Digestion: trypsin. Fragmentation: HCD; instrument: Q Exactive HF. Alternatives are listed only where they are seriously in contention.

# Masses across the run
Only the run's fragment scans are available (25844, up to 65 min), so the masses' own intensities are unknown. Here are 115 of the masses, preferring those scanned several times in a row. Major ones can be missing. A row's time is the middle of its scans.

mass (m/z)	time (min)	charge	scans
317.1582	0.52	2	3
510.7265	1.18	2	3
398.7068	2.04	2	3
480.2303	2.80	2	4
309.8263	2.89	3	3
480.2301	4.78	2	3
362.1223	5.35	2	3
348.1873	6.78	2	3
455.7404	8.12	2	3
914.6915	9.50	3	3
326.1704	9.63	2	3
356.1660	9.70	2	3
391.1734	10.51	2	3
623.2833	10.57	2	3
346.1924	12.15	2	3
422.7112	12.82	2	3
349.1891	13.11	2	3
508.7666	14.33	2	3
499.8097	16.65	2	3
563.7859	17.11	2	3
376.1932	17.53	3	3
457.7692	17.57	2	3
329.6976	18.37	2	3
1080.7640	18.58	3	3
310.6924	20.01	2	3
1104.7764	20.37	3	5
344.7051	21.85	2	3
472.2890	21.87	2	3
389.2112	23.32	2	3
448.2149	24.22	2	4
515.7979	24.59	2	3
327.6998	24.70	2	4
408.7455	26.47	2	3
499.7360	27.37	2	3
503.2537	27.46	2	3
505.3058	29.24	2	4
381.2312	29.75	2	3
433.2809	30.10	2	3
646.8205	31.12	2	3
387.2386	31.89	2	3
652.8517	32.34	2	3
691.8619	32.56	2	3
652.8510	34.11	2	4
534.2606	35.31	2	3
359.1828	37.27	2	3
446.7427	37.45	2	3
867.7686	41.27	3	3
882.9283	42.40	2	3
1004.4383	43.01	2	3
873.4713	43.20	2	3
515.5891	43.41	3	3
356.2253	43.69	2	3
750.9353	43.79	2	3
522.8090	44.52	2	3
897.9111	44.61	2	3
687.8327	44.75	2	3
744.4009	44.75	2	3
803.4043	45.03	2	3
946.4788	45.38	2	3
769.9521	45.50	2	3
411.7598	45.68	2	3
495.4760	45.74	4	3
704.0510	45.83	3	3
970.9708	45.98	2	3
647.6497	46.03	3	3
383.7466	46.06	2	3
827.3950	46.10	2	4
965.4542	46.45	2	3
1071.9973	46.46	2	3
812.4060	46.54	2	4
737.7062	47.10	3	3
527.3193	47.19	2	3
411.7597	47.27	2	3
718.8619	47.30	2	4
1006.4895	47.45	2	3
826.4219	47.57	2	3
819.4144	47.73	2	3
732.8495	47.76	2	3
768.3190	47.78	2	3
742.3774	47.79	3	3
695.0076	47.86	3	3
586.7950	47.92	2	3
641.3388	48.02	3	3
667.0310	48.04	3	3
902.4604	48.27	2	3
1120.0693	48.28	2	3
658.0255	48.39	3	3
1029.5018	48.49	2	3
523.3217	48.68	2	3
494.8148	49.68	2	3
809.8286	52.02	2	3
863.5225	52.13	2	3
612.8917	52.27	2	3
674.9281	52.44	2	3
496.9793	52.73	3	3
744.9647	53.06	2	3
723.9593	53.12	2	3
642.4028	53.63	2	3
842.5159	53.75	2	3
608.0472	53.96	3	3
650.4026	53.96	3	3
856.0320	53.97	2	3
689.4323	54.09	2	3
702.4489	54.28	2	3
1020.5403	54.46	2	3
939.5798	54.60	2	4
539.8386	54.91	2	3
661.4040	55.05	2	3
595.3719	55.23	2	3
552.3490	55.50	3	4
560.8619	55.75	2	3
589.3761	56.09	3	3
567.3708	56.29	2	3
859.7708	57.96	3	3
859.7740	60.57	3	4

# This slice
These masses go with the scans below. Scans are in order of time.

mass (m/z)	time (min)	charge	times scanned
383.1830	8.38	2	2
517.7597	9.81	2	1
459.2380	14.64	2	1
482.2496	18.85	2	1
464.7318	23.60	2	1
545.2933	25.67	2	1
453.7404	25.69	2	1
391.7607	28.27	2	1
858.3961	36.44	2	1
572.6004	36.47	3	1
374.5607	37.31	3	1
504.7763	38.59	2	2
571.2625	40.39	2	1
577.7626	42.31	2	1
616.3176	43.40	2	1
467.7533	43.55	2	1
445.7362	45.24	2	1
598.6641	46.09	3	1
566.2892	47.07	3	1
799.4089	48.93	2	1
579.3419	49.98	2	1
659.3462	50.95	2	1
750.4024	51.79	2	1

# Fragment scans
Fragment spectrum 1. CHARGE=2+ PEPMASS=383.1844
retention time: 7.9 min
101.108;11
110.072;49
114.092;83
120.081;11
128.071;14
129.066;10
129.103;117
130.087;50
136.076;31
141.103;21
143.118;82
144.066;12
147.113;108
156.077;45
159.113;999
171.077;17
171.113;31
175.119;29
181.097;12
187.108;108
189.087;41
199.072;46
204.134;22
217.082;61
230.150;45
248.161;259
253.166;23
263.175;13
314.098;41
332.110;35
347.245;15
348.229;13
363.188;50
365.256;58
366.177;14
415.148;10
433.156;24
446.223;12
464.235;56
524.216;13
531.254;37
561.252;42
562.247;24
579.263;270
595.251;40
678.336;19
Peak labels:
101.108 → K immonium
129.103 → y1-H2O
130.087 → y1-NH3
147.113 → y1
159.113 → a2
187.108 → b2
189.087 → internal-DT-CO
199.072 → internal-DT-H2O
217.082 → internal-DT
230.150 → y2-H2O
248.161 → y2
314.098 → internal-DTD-H2O
332.110 → internal-DTD
363.188 → y3
433.156 → internal-DTDT
446.223 → y4-H2O
464.235 → y4
561.252 → y5-H2O
579.263 → y5
678.336 → y6
Assignment: SVDTDTK
Certainty: 0.99
Close rivals: none in contention

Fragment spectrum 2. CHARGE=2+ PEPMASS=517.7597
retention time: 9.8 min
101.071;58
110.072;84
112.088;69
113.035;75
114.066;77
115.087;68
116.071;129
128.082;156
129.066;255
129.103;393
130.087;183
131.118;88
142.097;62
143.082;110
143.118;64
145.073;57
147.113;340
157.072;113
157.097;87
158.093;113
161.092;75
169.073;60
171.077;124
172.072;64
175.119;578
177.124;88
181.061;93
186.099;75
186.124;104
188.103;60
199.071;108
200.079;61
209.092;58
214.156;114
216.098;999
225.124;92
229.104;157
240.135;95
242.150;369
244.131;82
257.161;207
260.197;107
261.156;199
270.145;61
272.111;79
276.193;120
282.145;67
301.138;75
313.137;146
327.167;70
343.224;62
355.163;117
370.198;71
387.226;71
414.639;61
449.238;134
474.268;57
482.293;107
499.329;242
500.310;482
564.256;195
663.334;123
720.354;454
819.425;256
Peak labels:
129.103 → y1-H2O
130.087 → y1-NH3
147.113 → y1
188.103 → a2
199.071 → b2-NH3
216.098 → b2
244.131 → y2-NH3
261.156 → y2
355.163 → b4-NH3
449.238 → y4
564.256 → y5
663.334 → y6
720.354 → y7
819.425 → y8
Assignment: TNVGVDSTNK
Certainty: 0.99
Close rivals: none in contention

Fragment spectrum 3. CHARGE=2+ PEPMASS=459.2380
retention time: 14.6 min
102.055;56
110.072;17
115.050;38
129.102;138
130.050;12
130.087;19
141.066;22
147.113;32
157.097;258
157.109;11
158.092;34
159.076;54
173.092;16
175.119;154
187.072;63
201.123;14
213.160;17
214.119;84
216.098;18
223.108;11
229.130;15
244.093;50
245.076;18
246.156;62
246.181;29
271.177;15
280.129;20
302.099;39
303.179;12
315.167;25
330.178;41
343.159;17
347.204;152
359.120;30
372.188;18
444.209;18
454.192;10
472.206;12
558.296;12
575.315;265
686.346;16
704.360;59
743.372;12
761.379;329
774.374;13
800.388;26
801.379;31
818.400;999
Peak labels:
102.055 → E immonium
115.050 → internal-GG
129.102 → a2
157.097 → b2
157.109 → y1-H2O
158.092 → y1-NH3
159.076 → internal-GE-CO
173.092 → internal-TA
175.119 → y1
187.072 → internal-GE
214.119 → b3
229.130 → y2-NH3
244.093 → internal-GGE
245.076 → internal-ED
246.156 → y2
302.099 → internal-GED
315.167 → a4
330.178 → y3-NH3
343.159 → b4
347.204 → y3
359.120 → internal-GGED
372.188 → y7-H2O^2
575.315 → y5
686.346 → y6-H2O
704.360 → y6
761.379 → y7
800.388 → y8-H2O
801.379 → y8-NH3
818.400 → y8
Assignment: VGGEDITAR
Certainty: 0.99
Close rivals: none in contention

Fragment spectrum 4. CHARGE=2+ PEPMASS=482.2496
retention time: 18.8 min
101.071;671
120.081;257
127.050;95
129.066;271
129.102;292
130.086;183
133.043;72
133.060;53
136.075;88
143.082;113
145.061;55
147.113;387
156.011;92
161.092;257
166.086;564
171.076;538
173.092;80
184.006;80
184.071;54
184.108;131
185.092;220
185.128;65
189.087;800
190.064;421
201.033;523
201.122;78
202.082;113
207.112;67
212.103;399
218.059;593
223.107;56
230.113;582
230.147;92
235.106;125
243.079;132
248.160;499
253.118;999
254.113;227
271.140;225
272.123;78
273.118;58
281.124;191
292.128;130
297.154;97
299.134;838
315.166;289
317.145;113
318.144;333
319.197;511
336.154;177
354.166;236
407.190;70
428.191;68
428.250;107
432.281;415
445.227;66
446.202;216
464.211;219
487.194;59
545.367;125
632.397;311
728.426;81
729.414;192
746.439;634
Peak labels:
129.102 → y1-H2O
130.086 → y1-NH3
133.043 → C(cam) immonium
147.113 → y1
190.064 → a2
218.059 → b2
230.147 → y2-H2O
248.160 → y2
297.154 → internal-NSI-H2O
315.166 → internal-NSI
319.197 → y3
428.250 → internal-NSIL
432.281 → y4
445.227 → y8-NH3^2
545.367 → y5
632.397 → y6
728.426 → y7-H2O
729.414 → y7-NH3
746.439 → y7
Assignment: GC(+57.02)NSILATK
Certainty: 0.99
Close rivals: none in contention

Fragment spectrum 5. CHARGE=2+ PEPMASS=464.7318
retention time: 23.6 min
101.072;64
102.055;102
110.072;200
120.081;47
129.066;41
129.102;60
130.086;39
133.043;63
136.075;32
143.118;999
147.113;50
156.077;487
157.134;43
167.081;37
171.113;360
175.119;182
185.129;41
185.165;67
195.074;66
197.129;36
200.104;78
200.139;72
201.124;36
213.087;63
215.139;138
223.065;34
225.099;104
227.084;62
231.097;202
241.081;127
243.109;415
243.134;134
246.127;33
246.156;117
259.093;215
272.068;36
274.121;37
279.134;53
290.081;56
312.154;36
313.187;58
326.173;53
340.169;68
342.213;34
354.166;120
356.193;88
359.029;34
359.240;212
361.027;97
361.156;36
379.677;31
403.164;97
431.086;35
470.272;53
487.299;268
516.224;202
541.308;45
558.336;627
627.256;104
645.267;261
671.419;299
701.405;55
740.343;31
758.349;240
Peak labels: no ion series assigned
Assignment: no reliable match

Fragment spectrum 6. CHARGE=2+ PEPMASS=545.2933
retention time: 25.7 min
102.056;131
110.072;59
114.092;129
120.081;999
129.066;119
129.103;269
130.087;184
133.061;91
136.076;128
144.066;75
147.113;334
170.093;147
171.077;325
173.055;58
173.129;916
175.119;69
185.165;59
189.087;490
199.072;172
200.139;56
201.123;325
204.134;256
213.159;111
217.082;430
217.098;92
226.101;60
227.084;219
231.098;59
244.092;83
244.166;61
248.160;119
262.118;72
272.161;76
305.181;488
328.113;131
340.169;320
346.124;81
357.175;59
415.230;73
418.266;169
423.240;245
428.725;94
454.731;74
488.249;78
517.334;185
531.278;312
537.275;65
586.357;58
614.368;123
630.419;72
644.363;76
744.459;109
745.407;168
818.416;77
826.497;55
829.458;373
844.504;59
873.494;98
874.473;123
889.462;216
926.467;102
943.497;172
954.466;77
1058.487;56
Peak labels:
102.056 → E immonium
129.103 → y1-H2O
130.087 → y1-NH3
147.113 → y1
189.087 → a2
199.072 → b2-H2O
204.134 → y2
217.082 → b2
272.161 → internal-LTG
305.181 → y3
328.113 → b3-H2O
346.124 → b3
357.175 → internal-ENL
418.266 → y4
517.334 → y5
630.419 → y6
744.459 → y7
Assignment: TDENLVLTGK
Certainty: 0.99
Close rivals: none in contention

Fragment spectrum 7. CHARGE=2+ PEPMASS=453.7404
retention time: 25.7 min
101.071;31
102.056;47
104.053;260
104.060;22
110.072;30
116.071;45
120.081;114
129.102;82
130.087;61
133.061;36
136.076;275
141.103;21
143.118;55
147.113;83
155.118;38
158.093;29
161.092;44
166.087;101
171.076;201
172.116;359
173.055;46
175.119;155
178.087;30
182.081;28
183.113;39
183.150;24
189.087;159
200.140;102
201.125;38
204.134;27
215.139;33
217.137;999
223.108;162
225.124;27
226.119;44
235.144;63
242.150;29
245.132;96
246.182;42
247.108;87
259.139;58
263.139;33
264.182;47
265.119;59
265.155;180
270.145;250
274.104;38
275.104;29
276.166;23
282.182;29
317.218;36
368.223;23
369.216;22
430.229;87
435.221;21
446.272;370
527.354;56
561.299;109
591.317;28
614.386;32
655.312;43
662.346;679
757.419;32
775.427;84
Peak labels:
104.053 → M immonium
158.093 → y1-NH3
173.055 → internal-DG
175.119 → y1
215.139 → internal-IT
217.137 → a2
245.132 → b2
259.139 → y2-NH3
274.104 → internal-TDG
276.166 → y2
446.272 → y4
561.299 → y5
662.346 → y6
757.419 → y7-H2O
775.427 → y7
Assignment: MITDGLTR
Certainty: 0.95
Close rivals: none in contention

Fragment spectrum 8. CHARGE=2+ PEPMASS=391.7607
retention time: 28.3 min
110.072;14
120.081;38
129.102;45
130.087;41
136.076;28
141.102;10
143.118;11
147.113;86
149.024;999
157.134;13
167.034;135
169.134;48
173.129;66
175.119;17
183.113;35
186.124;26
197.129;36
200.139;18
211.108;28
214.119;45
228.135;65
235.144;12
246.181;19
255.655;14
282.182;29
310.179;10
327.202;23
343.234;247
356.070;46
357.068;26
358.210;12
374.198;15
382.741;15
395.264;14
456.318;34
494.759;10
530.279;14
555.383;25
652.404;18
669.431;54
Peak labels:
129.102 → y1-H2O
130.087 → y1-NH3
147.113 → y1
200.139 → a2
211.108 → b2-NH3
228.135 → b2
246.181 → y2
310.179 → b3-NH3
327.202 → b3
343.234 → y3
456.318 → y4
555.383 → y5
652.404 → y6-NH3
669.431 → y6
Assignment: INVIPVK
Certainty: 0.99
Close rivals: none in contention

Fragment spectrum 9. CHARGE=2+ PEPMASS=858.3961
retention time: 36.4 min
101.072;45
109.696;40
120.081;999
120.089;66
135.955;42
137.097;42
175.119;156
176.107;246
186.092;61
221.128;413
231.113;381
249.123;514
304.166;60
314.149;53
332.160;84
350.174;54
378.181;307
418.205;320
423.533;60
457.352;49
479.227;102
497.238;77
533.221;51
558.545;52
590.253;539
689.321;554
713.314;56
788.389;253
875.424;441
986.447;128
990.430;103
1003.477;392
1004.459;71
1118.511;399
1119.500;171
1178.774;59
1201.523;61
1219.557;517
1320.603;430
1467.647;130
Peak labels:
101.072 → Q immonium
120.081 → F immonium
175.119 → y1
221.128 → a2
231.113 → b2-H2O
249.123 → b2
304.166 → y2
332.160 → internal-TFT-H2O
350.174 → internal-TFT
378.181 → b3-H2O
418.205 → y3
479.227 → b4-H2O
497.238 → b4
590.253 → y5
689.321 → y6
713.314 → b6
788.389 → y7
875.424 → y8
986.447 → y9-NH3
1003.477 → y9
1118.511 → y10
1219.557 → y11
1320.603 → y12
Assignment: FTFTTDQSVVGDNER
Certainty: 0.99
Close rivals: none in contention

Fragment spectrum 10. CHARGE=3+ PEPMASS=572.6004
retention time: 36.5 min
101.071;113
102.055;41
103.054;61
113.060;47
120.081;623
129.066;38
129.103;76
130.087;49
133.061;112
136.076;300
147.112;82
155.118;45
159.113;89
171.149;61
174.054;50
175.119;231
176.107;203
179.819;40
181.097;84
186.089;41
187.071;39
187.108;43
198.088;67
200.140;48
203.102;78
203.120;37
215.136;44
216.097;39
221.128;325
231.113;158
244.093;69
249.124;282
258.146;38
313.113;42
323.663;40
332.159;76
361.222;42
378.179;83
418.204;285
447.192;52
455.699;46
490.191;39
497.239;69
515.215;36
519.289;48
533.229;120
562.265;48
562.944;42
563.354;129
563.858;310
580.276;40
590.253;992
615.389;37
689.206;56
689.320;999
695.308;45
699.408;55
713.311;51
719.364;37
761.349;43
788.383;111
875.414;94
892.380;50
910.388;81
The same neutral mass as scan 9, at another charge and at about the same time. The peaks in common include scan 9's b4, b6, y1, y3, y5, y6, y7 and y8.
Peak labels:
101.071 → Q immonium
102.055 → E immonium
120.081 → F immonium
159.113 → internal-SV-CO
175.119 → y1
187.108 → internal-SV
198.088 → internal-QS-H2O
203.102 → internal-TT
216.097 → internal-QS
221.128 → a2
231.113 → b2-H2O
244.093 → internal-DQ
249.124 → b2
378.179 → b3-H2O
418.204 → y3
497.239 → b4
515.215 → y4-H2O
533.229 → y4
580.276 → b5-H2O
590.253 → y5
689.320 → y6
695.308 → b6-H2O
713.311 → b6
788.383 → y7
875.414 → y8
910.388 → b8-H2O
Assignment: FTFTTDQSVVGDNER
Certainty: 0.99
Close rivals: none in contention

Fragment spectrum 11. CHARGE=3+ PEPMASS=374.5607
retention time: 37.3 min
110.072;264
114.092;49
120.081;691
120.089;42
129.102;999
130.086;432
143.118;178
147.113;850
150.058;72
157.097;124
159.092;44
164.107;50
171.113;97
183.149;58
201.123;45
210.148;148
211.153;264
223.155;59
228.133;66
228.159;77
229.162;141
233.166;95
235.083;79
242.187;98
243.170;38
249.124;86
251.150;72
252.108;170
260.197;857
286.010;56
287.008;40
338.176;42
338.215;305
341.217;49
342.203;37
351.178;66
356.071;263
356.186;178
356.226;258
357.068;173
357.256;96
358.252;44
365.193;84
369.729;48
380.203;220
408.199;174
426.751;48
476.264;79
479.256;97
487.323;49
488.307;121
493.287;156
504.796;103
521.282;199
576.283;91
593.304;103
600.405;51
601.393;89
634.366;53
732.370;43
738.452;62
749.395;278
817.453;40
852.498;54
Peak labels:
110.072 → H immonium
129.102 → y1-H2O
130.086 → y1-NH3
143.118 → a2
147.113 → y1
171.113 → b2
242.187 → a3
243.170 → y2-NH3
260.197 → y2
342.203 → internal-ILD
351.178 → internal-VNH
365.193 → internal-NHI
369.729 → y6^2
408.199 → internal-GVNH
426.751 → y7^2
488.307 → y4
493.287 → a5
504.796 → y9^2
521.282 → b5
601.393 → y5
634.366 → b6
738.452 → y6
852.498 → y7
Assignment: LGVNHILDLK
Certainty: 0.99
Close rivals: none in contention

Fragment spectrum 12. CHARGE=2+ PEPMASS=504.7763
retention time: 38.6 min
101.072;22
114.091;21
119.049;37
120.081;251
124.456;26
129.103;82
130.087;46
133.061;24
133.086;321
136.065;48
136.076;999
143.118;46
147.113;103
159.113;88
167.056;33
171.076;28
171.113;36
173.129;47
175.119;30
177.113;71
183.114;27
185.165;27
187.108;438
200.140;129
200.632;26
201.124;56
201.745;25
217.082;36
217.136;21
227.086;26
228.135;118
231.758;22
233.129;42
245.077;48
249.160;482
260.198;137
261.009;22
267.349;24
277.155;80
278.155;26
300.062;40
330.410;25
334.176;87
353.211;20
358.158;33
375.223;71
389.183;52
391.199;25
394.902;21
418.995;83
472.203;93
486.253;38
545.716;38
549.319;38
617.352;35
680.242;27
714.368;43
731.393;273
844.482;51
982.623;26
Peak labels:
129.103 → y1-H2O
130.087 → y1-NH3
136.076 → Y immonium
147.113 → y1
200.140 → internal-IN-CO
217.082 → internal-ED-CO
228.135 → internal-IN
245.077 → internal-ED
249.160 → a2
260.198 → y2
277.155 → b2
375.223 → y3
391.199 → b3
472.203 → internal-NIED
486.253 → y4-H2O
617.352 → y5
714.368 → y6-NH3
731.393 → y6
844.482 → y7
Assignment: YINIEDLK with an M+1 precursor
Certainty: 0.99
Close rivals: none in contention

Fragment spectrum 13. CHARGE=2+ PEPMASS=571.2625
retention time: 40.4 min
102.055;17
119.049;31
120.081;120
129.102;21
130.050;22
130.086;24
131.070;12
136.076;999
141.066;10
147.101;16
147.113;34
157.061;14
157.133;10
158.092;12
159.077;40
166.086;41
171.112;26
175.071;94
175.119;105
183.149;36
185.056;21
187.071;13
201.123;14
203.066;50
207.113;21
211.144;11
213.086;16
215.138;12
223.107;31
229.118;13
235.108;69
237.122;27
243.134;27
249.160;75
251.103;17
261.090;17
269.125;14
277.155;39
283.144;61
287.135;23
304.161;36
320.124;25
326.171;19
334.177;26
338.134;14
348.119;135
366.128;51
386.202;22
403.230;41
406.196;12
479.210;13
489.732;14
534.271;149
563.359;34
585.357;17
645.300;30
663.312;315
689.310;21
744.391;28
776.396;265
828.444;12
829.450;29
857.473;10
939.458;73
Peak labels:
102.055 → E immonium
136.076 → Y immonium
158.092 → y1-NH3
175.071 → a2
175.119 → y1
185.056 → b2-H2O
201.123 → internal-VE-CO
203.066 → b2
215.138 → internal-LE-CO
223.107 → internal-SY-CO
229.118 → internal-VE
243.134 → internal-LE
249.160 → internal-YL-CO
251.103 → internal-SY
261.090 → internal-EM
277.155 → internal-YL
287.135 → y2-NH3
304.161 → y2
338.134 → a3
348.119 → b3-H2O
366.128 → b3
386.202 → y3-NH3
403.230 → y3
406.196 → internal-YLE
479.210 → b4
534.271 → y4
645.300 → y5-H2O
663.312 → y5
776.396 → y6
939.458 → y7
Assignment: DSYLEMVER
Certainty: 0.99
Close rivals: none in contention

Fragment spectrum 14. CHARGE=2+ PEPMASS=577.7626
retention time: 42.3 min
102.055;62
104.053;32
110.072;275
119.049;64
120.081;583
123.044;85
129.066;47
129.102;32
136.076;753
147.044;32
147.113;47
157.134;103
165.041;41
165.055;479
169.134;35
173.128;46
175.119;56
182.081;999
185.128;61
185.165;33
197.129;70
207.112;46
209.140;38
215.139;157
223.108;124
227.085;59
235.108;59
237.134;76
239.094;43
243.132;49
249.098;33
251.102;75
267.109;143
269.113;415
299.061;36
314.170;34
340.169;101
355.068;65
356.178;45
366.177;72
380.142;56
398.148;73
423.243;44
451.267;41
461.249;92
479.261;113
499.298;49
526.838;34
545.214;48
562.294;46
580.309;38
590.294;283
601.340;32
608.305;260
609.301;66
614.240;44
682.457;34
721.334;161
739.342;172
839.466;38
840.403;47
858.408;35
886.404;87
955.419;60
Peak labels:
102.055 → a1
104.053 → M immonium
110.072 → H immonium
120.081 → F immonium
136.076 → Y immonium
182.081 → y1
207.112 → internal-FS-CO
209.140 → internal-VH-CO
215.139 → a2
235.108 → internal-FS
237.134 → internal-VH
243.132 → b2
249.098 → internal-HE-H2O
251.102 → y2-H2O
267.109 → internal-HE
269.113 → y2
366.177 → internal-VHE
398.148 → internal-HEM
451.267 → a4
461.249 → b4-H2O
479.261 → b4
545.214 → internal-HEMF
580.309 → a5
590.294 → b5-H2O
608.305 → b5
721.334 → b6-H2O
739.342 → b6
886.404 → b7
Assignment: EIVHEMFSY
Certainty: 0.99
Close rivals: none in contention

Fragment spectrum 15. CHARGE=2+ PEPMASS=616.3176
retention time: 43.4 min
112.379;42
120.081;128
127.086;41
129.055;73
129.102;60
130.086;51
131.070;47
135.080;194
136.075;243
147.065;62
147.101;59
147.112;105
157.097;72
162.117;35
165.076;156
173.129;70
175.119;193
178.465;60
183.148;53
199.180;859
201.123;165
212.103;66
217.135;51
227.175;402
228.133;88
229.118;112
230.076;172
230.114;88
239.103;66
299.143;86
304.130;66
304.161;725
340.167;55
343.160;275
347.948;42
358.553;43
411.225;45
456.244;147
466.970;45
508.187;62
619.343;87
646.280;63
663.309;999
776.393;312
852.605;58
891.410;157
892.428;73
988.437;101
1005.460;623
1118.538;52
Peak labels:
120.081 → F immonium
175.119 → y1
199.180 → a2
201.123 → internal-DL-CO
227.175 → b2
228.133 → internal-LN
229.118 → internal-DL
230.076 → internal-ND
304.161 → y2
343.160 → internal-LND
456.244 → b4
646.280 → y5-NH3
663.309 → y5
776.393 → y6
891.410 → y7
988.437 → y8-NH3
1005.460 → y8
1118.538 → y9
Assignment: LLNDLPFDER
Certainty: 0.99
Close rivals: none in contention

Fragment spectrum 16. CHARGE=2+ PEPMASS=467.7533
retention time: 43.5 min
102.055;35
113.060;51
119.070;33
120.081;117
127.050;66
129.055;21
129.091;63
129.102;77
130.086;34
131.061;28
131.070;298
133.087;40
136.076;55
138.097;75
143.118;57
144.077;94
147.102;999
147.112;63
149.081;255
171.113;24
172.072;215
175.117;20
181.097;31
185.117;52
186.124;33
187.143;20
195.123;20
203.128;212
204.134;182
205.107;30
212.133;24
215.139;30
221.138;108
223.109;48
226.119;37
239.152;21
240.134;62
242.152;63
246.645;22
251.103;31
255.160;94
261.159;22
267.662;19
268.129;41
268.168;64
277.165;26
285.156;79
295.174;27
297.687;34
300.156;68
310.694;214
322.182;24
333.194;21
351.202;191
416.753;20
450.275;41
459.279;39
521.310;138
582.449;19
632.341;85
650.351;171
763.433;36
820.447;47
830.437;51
Peak labels:
102.055 → E immonium
120.081 → F immonium
129.102 → y1-H2O
130.086 → y1-NH3
144.077 → a2
147.112 → y1
172.072 → b2
186.124 → y2-H2O
204.134 → y2
261.159 → y5^2
268.129 → b3-NH3
285.156 → b3
300.156 → internal-GLE
333.194 → y3-H2O
351.202 → y3
521.310 → y5
632.341 → y6-H2O
650.351 → y6
763.433 → y7
820.447 → y8
Assignment: NGLEGLFGK
Certainty: 0.99
Close rivals: none in contention

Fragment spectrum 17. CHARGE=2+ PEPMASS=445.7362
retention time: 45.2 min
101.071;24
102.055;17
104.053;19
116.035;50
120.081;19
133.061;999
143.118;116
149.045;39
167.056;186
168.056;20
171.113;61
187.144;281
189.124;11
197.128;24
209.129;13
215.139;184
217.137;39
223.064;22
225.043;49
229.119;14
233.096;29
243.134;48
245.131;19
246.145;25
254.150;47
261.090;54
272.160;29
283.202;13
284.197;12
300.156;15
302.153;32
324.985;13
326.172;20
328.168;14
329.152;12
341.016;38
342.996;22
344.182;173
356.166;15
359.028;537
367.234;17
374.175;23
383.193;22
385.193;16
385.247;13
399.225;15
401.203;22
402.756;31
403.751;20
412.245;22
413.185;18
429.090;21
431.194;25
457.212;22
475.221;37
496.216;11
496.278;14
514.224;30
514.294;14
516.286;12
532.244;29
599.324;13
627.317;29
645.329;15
Peak labels:
102.055 → E immonium
104.053 → M immonium
116.035 → y1-NH3
133.061 → y1
143.118 → internal-IG-CO
171.113 → internal-IG
187.144 → a2
197.128 → b2-H2O
215.139 → b2
217.137 → internal-MI-CO
229.119 → y2-NH3
233.096 → internal-EM-CO
243.134 → internal-LE
245.131 → internal-MI
246.145 → y2
261.090 → internal-EM
284.197 → internal-IGI
302.153 → internal-MIG
326.172 → b3-H2O
344.182 → b3
356.166 → internal-LEM-H2O
374.175 → internal-LEM
399.225 → y4-NH3
431.194 → internal-EMIG
457.212 → b4-H2O
475.221 → b4
627.317 → b6-H2O
645.329 → b6
Assignment: TLEMIGIN
Certainty: 0.95
Close rivals: none in contention

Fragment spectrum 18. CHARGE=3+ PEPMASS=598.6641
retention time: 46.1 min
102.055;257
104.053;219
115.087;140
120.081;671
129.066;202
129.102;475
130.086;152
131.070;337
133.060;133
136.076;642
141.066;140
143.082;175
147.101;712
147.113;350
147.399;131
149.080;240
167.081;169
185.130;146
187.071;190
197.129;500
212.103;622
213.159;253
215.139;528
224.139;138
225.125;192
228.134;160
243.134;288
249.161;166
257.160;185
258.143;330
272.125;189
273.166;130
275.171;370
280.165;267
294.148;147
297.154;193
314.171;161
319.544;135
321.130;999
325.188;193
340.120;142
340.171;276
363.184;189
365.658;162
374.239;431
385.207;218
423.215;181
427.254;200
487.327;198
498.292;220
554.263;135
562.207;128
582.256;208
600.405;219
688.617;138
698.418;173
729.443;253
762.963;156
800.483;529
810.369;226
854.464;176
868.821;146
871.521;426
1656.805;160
Peak labels: no ion series assigned
Assignment: unknown

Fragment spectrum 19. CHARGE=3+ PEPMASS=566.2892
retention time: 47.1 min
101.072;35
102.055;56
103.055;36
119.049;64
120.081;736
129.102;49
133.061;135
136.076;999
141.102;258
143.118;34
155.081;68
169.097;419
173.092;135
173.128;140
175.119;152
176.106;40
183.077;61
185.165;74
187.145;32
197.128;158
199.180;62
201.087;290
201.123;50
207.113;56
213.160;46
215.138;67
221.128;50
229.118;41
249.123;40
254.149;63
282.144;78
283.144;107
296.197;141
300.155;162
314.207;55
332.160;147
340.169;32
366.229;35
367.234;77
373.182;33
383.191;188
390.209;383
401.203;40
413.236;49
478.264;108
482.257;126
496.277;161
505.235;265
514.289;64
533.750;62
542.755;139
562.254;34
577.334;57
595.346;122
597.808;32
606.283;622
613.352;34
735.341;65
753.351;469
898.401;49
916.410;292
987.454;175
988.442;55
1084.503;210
Peak labels:
101.072 → Q immonium
102.055 → a1
120.081 → F immonium
136.076 → Y immonium
141.102 → internal-PA-CO
169.097 → internal-PA
173.092 → a2
173.128 → internal-TV-CO
175.119 → y1
183.077 → b2-H2O
185.165 → internal-VI-CO
187.145 → internal-IT-CO
197.128 → internal-VP
201.087 → b2
201.123 → internal-TV
213.160 → internal-VI
215.138 → internal-IT
221.128 → internal-FT-CO
249.123 → internal-FT
282.144 → b3-H2O
296.197 → internal-VIT-H2O
300.155 → b3
314.207 → internal-VIT
332.160 → internal-PAY
373.182 → y3-NH3
390.209 → y3
413.236 → b4
496.277 → b5-H2O
505.235 → y4
514.289 → b5
533.750 → y9-H2O^2
542.755 → y9^2
595.346 → b6-H2O
606.283 → y5
613.352 → b6
735.341 → y6-H2O
753.351 → y6
898.401 → y7-H2O
916.410 → y7
987.454 → y8
1084.503 → y9
Assignment: EAVITVPAYFTDSQR
Certainty: 0.99
Close rivals: none in contention

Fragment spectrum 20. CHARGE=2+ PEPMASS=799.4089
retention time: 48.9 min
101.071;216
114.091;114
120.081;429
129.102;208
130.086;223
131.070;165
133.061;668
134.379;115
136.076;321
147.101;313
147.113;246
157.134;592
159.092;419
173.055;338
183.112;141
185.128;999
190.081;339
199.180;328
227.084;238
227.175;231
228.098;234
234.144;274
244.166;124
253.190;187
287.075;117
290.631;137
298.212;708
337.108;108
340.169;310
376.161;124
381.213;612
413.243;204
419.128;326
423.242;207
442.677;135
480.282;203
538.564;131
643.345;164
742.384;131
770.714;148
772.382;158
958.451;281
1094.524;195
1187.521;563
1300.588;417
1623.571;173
Peak labels:
120.081 → F immonium
129.102 → y1-H2O
130.086 → y1-NH3
136.076 → Y immonium
147.113 → y1
157.134 → a2
185.128 → b2
199.180 → internal-IL-CO
227.175 → internal-IL
234.144 → y2
298.212 → b3
381.213 → y3
480.282 → y4
643.345 → y5
772.382 → y6
958.451 → y8
1187.521 → y10
Assignment: LAILDNGEEYVFSK
Certainty: 0.99
Close rivals: none in contention

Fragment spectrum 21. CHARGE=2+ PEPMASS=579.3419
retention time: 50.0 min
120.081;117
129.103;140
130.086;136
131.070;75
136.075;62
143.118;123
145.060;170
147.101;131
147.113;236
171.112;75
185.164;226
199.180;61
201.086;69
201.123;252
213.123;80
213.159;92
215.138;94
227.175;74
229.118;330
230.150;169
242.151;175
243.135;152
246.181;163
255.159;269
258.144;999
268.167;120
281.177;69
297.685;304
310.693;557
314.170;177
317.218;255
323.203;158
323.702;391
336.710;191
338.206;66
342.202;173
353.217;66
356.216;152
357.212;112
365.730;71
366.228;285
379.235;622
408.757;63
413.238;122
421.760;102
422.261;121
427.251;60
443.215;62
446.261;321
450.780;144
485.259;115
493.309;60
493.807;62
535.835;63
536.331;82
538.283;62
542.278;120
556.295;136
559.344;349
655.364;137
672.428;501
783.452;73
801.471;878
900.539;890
Peak labels:
129.103 → y1-H2O
130.086 → y1-NH3
143.118 → internal-GI-CO
145.060 → b2
147.113 → y1
171.112 → internal-GI
185.164 → internal-IV-CO
199.180 → internal-II-CO
201.086 → internal-EA
201.123 → internal-VE-CO
213.159 → internal-IV
215.138 → internal-EI-CO
227.175 → internal-II
229.118 → internal-VE
230.150 → a3
243.135 → internal-EI
246.181 → y2
258.144 → b3
314.170 → internal-IEA
317.218 → y3
338.206 → internal-EII-H2O
342.202 → internal-IVE
356.216 → internal-EII
357.212 → b4
413.238 → internal-IEAV
446.261 → y4
485.259 → internal-EIIE
559.344 → y5
672.428 → y6
783.452 → y7-H2O
801.471 → y7
900.539 → y8
Assignment: SGIVEIIEAVK
Certainty: 0.99
Close rivals: none in contention

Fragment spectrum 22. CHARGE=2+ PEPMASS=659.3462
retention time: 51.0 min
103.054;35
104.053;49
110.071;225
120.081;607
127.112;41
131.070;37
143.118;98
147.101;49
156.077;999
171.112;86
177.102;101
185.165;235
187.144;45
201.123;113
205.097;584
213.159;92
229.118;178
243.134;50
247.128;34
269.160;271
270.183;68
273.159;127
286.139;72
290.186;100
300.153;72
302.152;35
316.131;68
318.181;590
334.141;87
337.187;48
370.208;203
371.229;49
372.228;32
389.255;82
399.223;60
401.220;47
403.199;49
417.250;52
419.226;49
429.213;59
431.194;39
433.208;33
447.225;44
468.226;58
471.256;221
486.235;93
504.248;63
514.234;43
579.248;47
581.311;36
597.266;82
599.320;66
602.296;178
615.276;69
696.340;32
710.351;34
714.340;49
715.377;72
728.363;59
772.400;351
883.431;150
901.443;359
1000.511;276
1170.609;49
Peak labels:
104.053 → M immonium
110.071 → H immonium
120.081 → F immonium
143.118 → internal-GI-CO
156.077 → y1
171.112 → internal-GI
177.102 → a2
185.165 → internal-IV-CO
201.123 → internal-VE-CO
205.097 → b2
213.159 → internal-IV
229.118 → internal-VE
269.160 → y2
270.183 → internal-GIV
286.139 → internal-VEG
290.186 → a3
300.153 → internal-EGL
302.152 → internal-GLM
316.131 → internal-MTT-H2O
318.181 → b3
334.141 → internal-MTT
370.208 → y3
389.255 → a4
399.223 → internal-GIVE
403.199 → internal-GLMT
417.250 → b4
431.194 → internal-EGLM
447.225 → internal-LMTT
471.256 → y4
602.296 → y5
715.377 → y6
772.400 → y7
883.431 → y8-H2O
901.443 → y8
1000.511 → y9
1170.609 → y11
Assignment: FGIVEGLMTTIH
Certainty: 0.99
Close rivals: none in contention

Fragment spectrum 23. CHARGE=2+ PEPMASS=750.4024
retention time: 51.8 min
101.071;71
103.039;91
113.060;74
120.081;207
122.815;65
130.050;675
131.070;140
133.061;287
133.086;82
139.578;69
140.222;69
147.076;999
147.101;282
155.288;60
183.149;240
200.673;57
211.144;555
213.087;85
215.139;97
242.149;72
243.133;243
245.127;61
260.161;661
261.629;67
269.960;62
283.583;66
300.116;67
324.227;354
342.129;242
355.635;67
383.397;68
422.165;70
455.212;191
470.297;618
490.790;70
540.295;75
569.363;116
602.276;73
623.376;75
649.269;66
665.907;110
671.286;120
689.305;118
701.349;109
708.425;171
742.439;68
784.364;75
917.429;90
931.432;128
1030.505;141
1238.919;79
Peak labels:
101.071 → Q immonium
120.081 → F immonium
130.050 → y1-NH3
147.076 → y1
183.149 → internal-PL-CO
211.144 → internal-PL
213.087 → internal-PD
215.139 → a2
242.149 → y2-H2O
243.133 → b2
260.161 → y2
300.116 → internal-SPD
324.227 → internal-PLL
342.129 → internal-PDE
455.212 → internal-PDEI
470.297 → y4
569.363 → y5
602.276 → internal-PDEIF
671.286 → b6
701.349 → internal-PDEIFV
784.364 → b7
931.432 → b8
1030.505 → b9
Assignment: LESPDEIFVPLLQ
Certainty: 0.99
Close rivals: none in contention

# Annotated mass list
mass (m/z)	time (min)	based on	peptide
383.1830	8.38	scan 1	SVDTDTK
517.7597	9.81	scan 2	TNVGVDSTNK
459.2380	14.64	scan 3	VGGEDITAR
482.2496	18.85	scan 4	GC(+57.02)NSILATK
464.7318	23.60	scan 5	not assigned
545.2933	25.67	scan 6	TDENLVLTGK
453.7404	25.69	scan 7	MITDGLTR
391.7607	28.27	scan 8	INVIPVK
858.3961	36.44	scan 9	FTFTTDQSVVGDNER
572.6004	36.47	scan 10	FTFTTDQSVVGDNER
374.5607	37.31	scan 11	LGVNHILDLK
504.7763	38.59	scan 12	YINIEDLK with an M+1 precursor
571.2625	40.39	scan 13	DSYLEMVER
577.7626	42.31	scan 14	EIVHEMFSY
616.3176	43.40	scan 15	LLNDLPFDER
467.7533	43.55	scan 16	NGLEGLFGK
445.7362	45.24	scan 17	TLEMIGIN
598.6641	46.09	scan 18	not assigned
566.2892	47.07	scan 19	EAVITVPAYFTDSQR
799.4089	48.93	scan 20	LAILDNGEEYVFSK
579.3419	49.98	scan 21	SGIVEIIEAVK
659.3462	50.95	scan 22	FGIVEGLMTTIH
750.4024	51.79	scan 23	LESPDEIFVPLLQ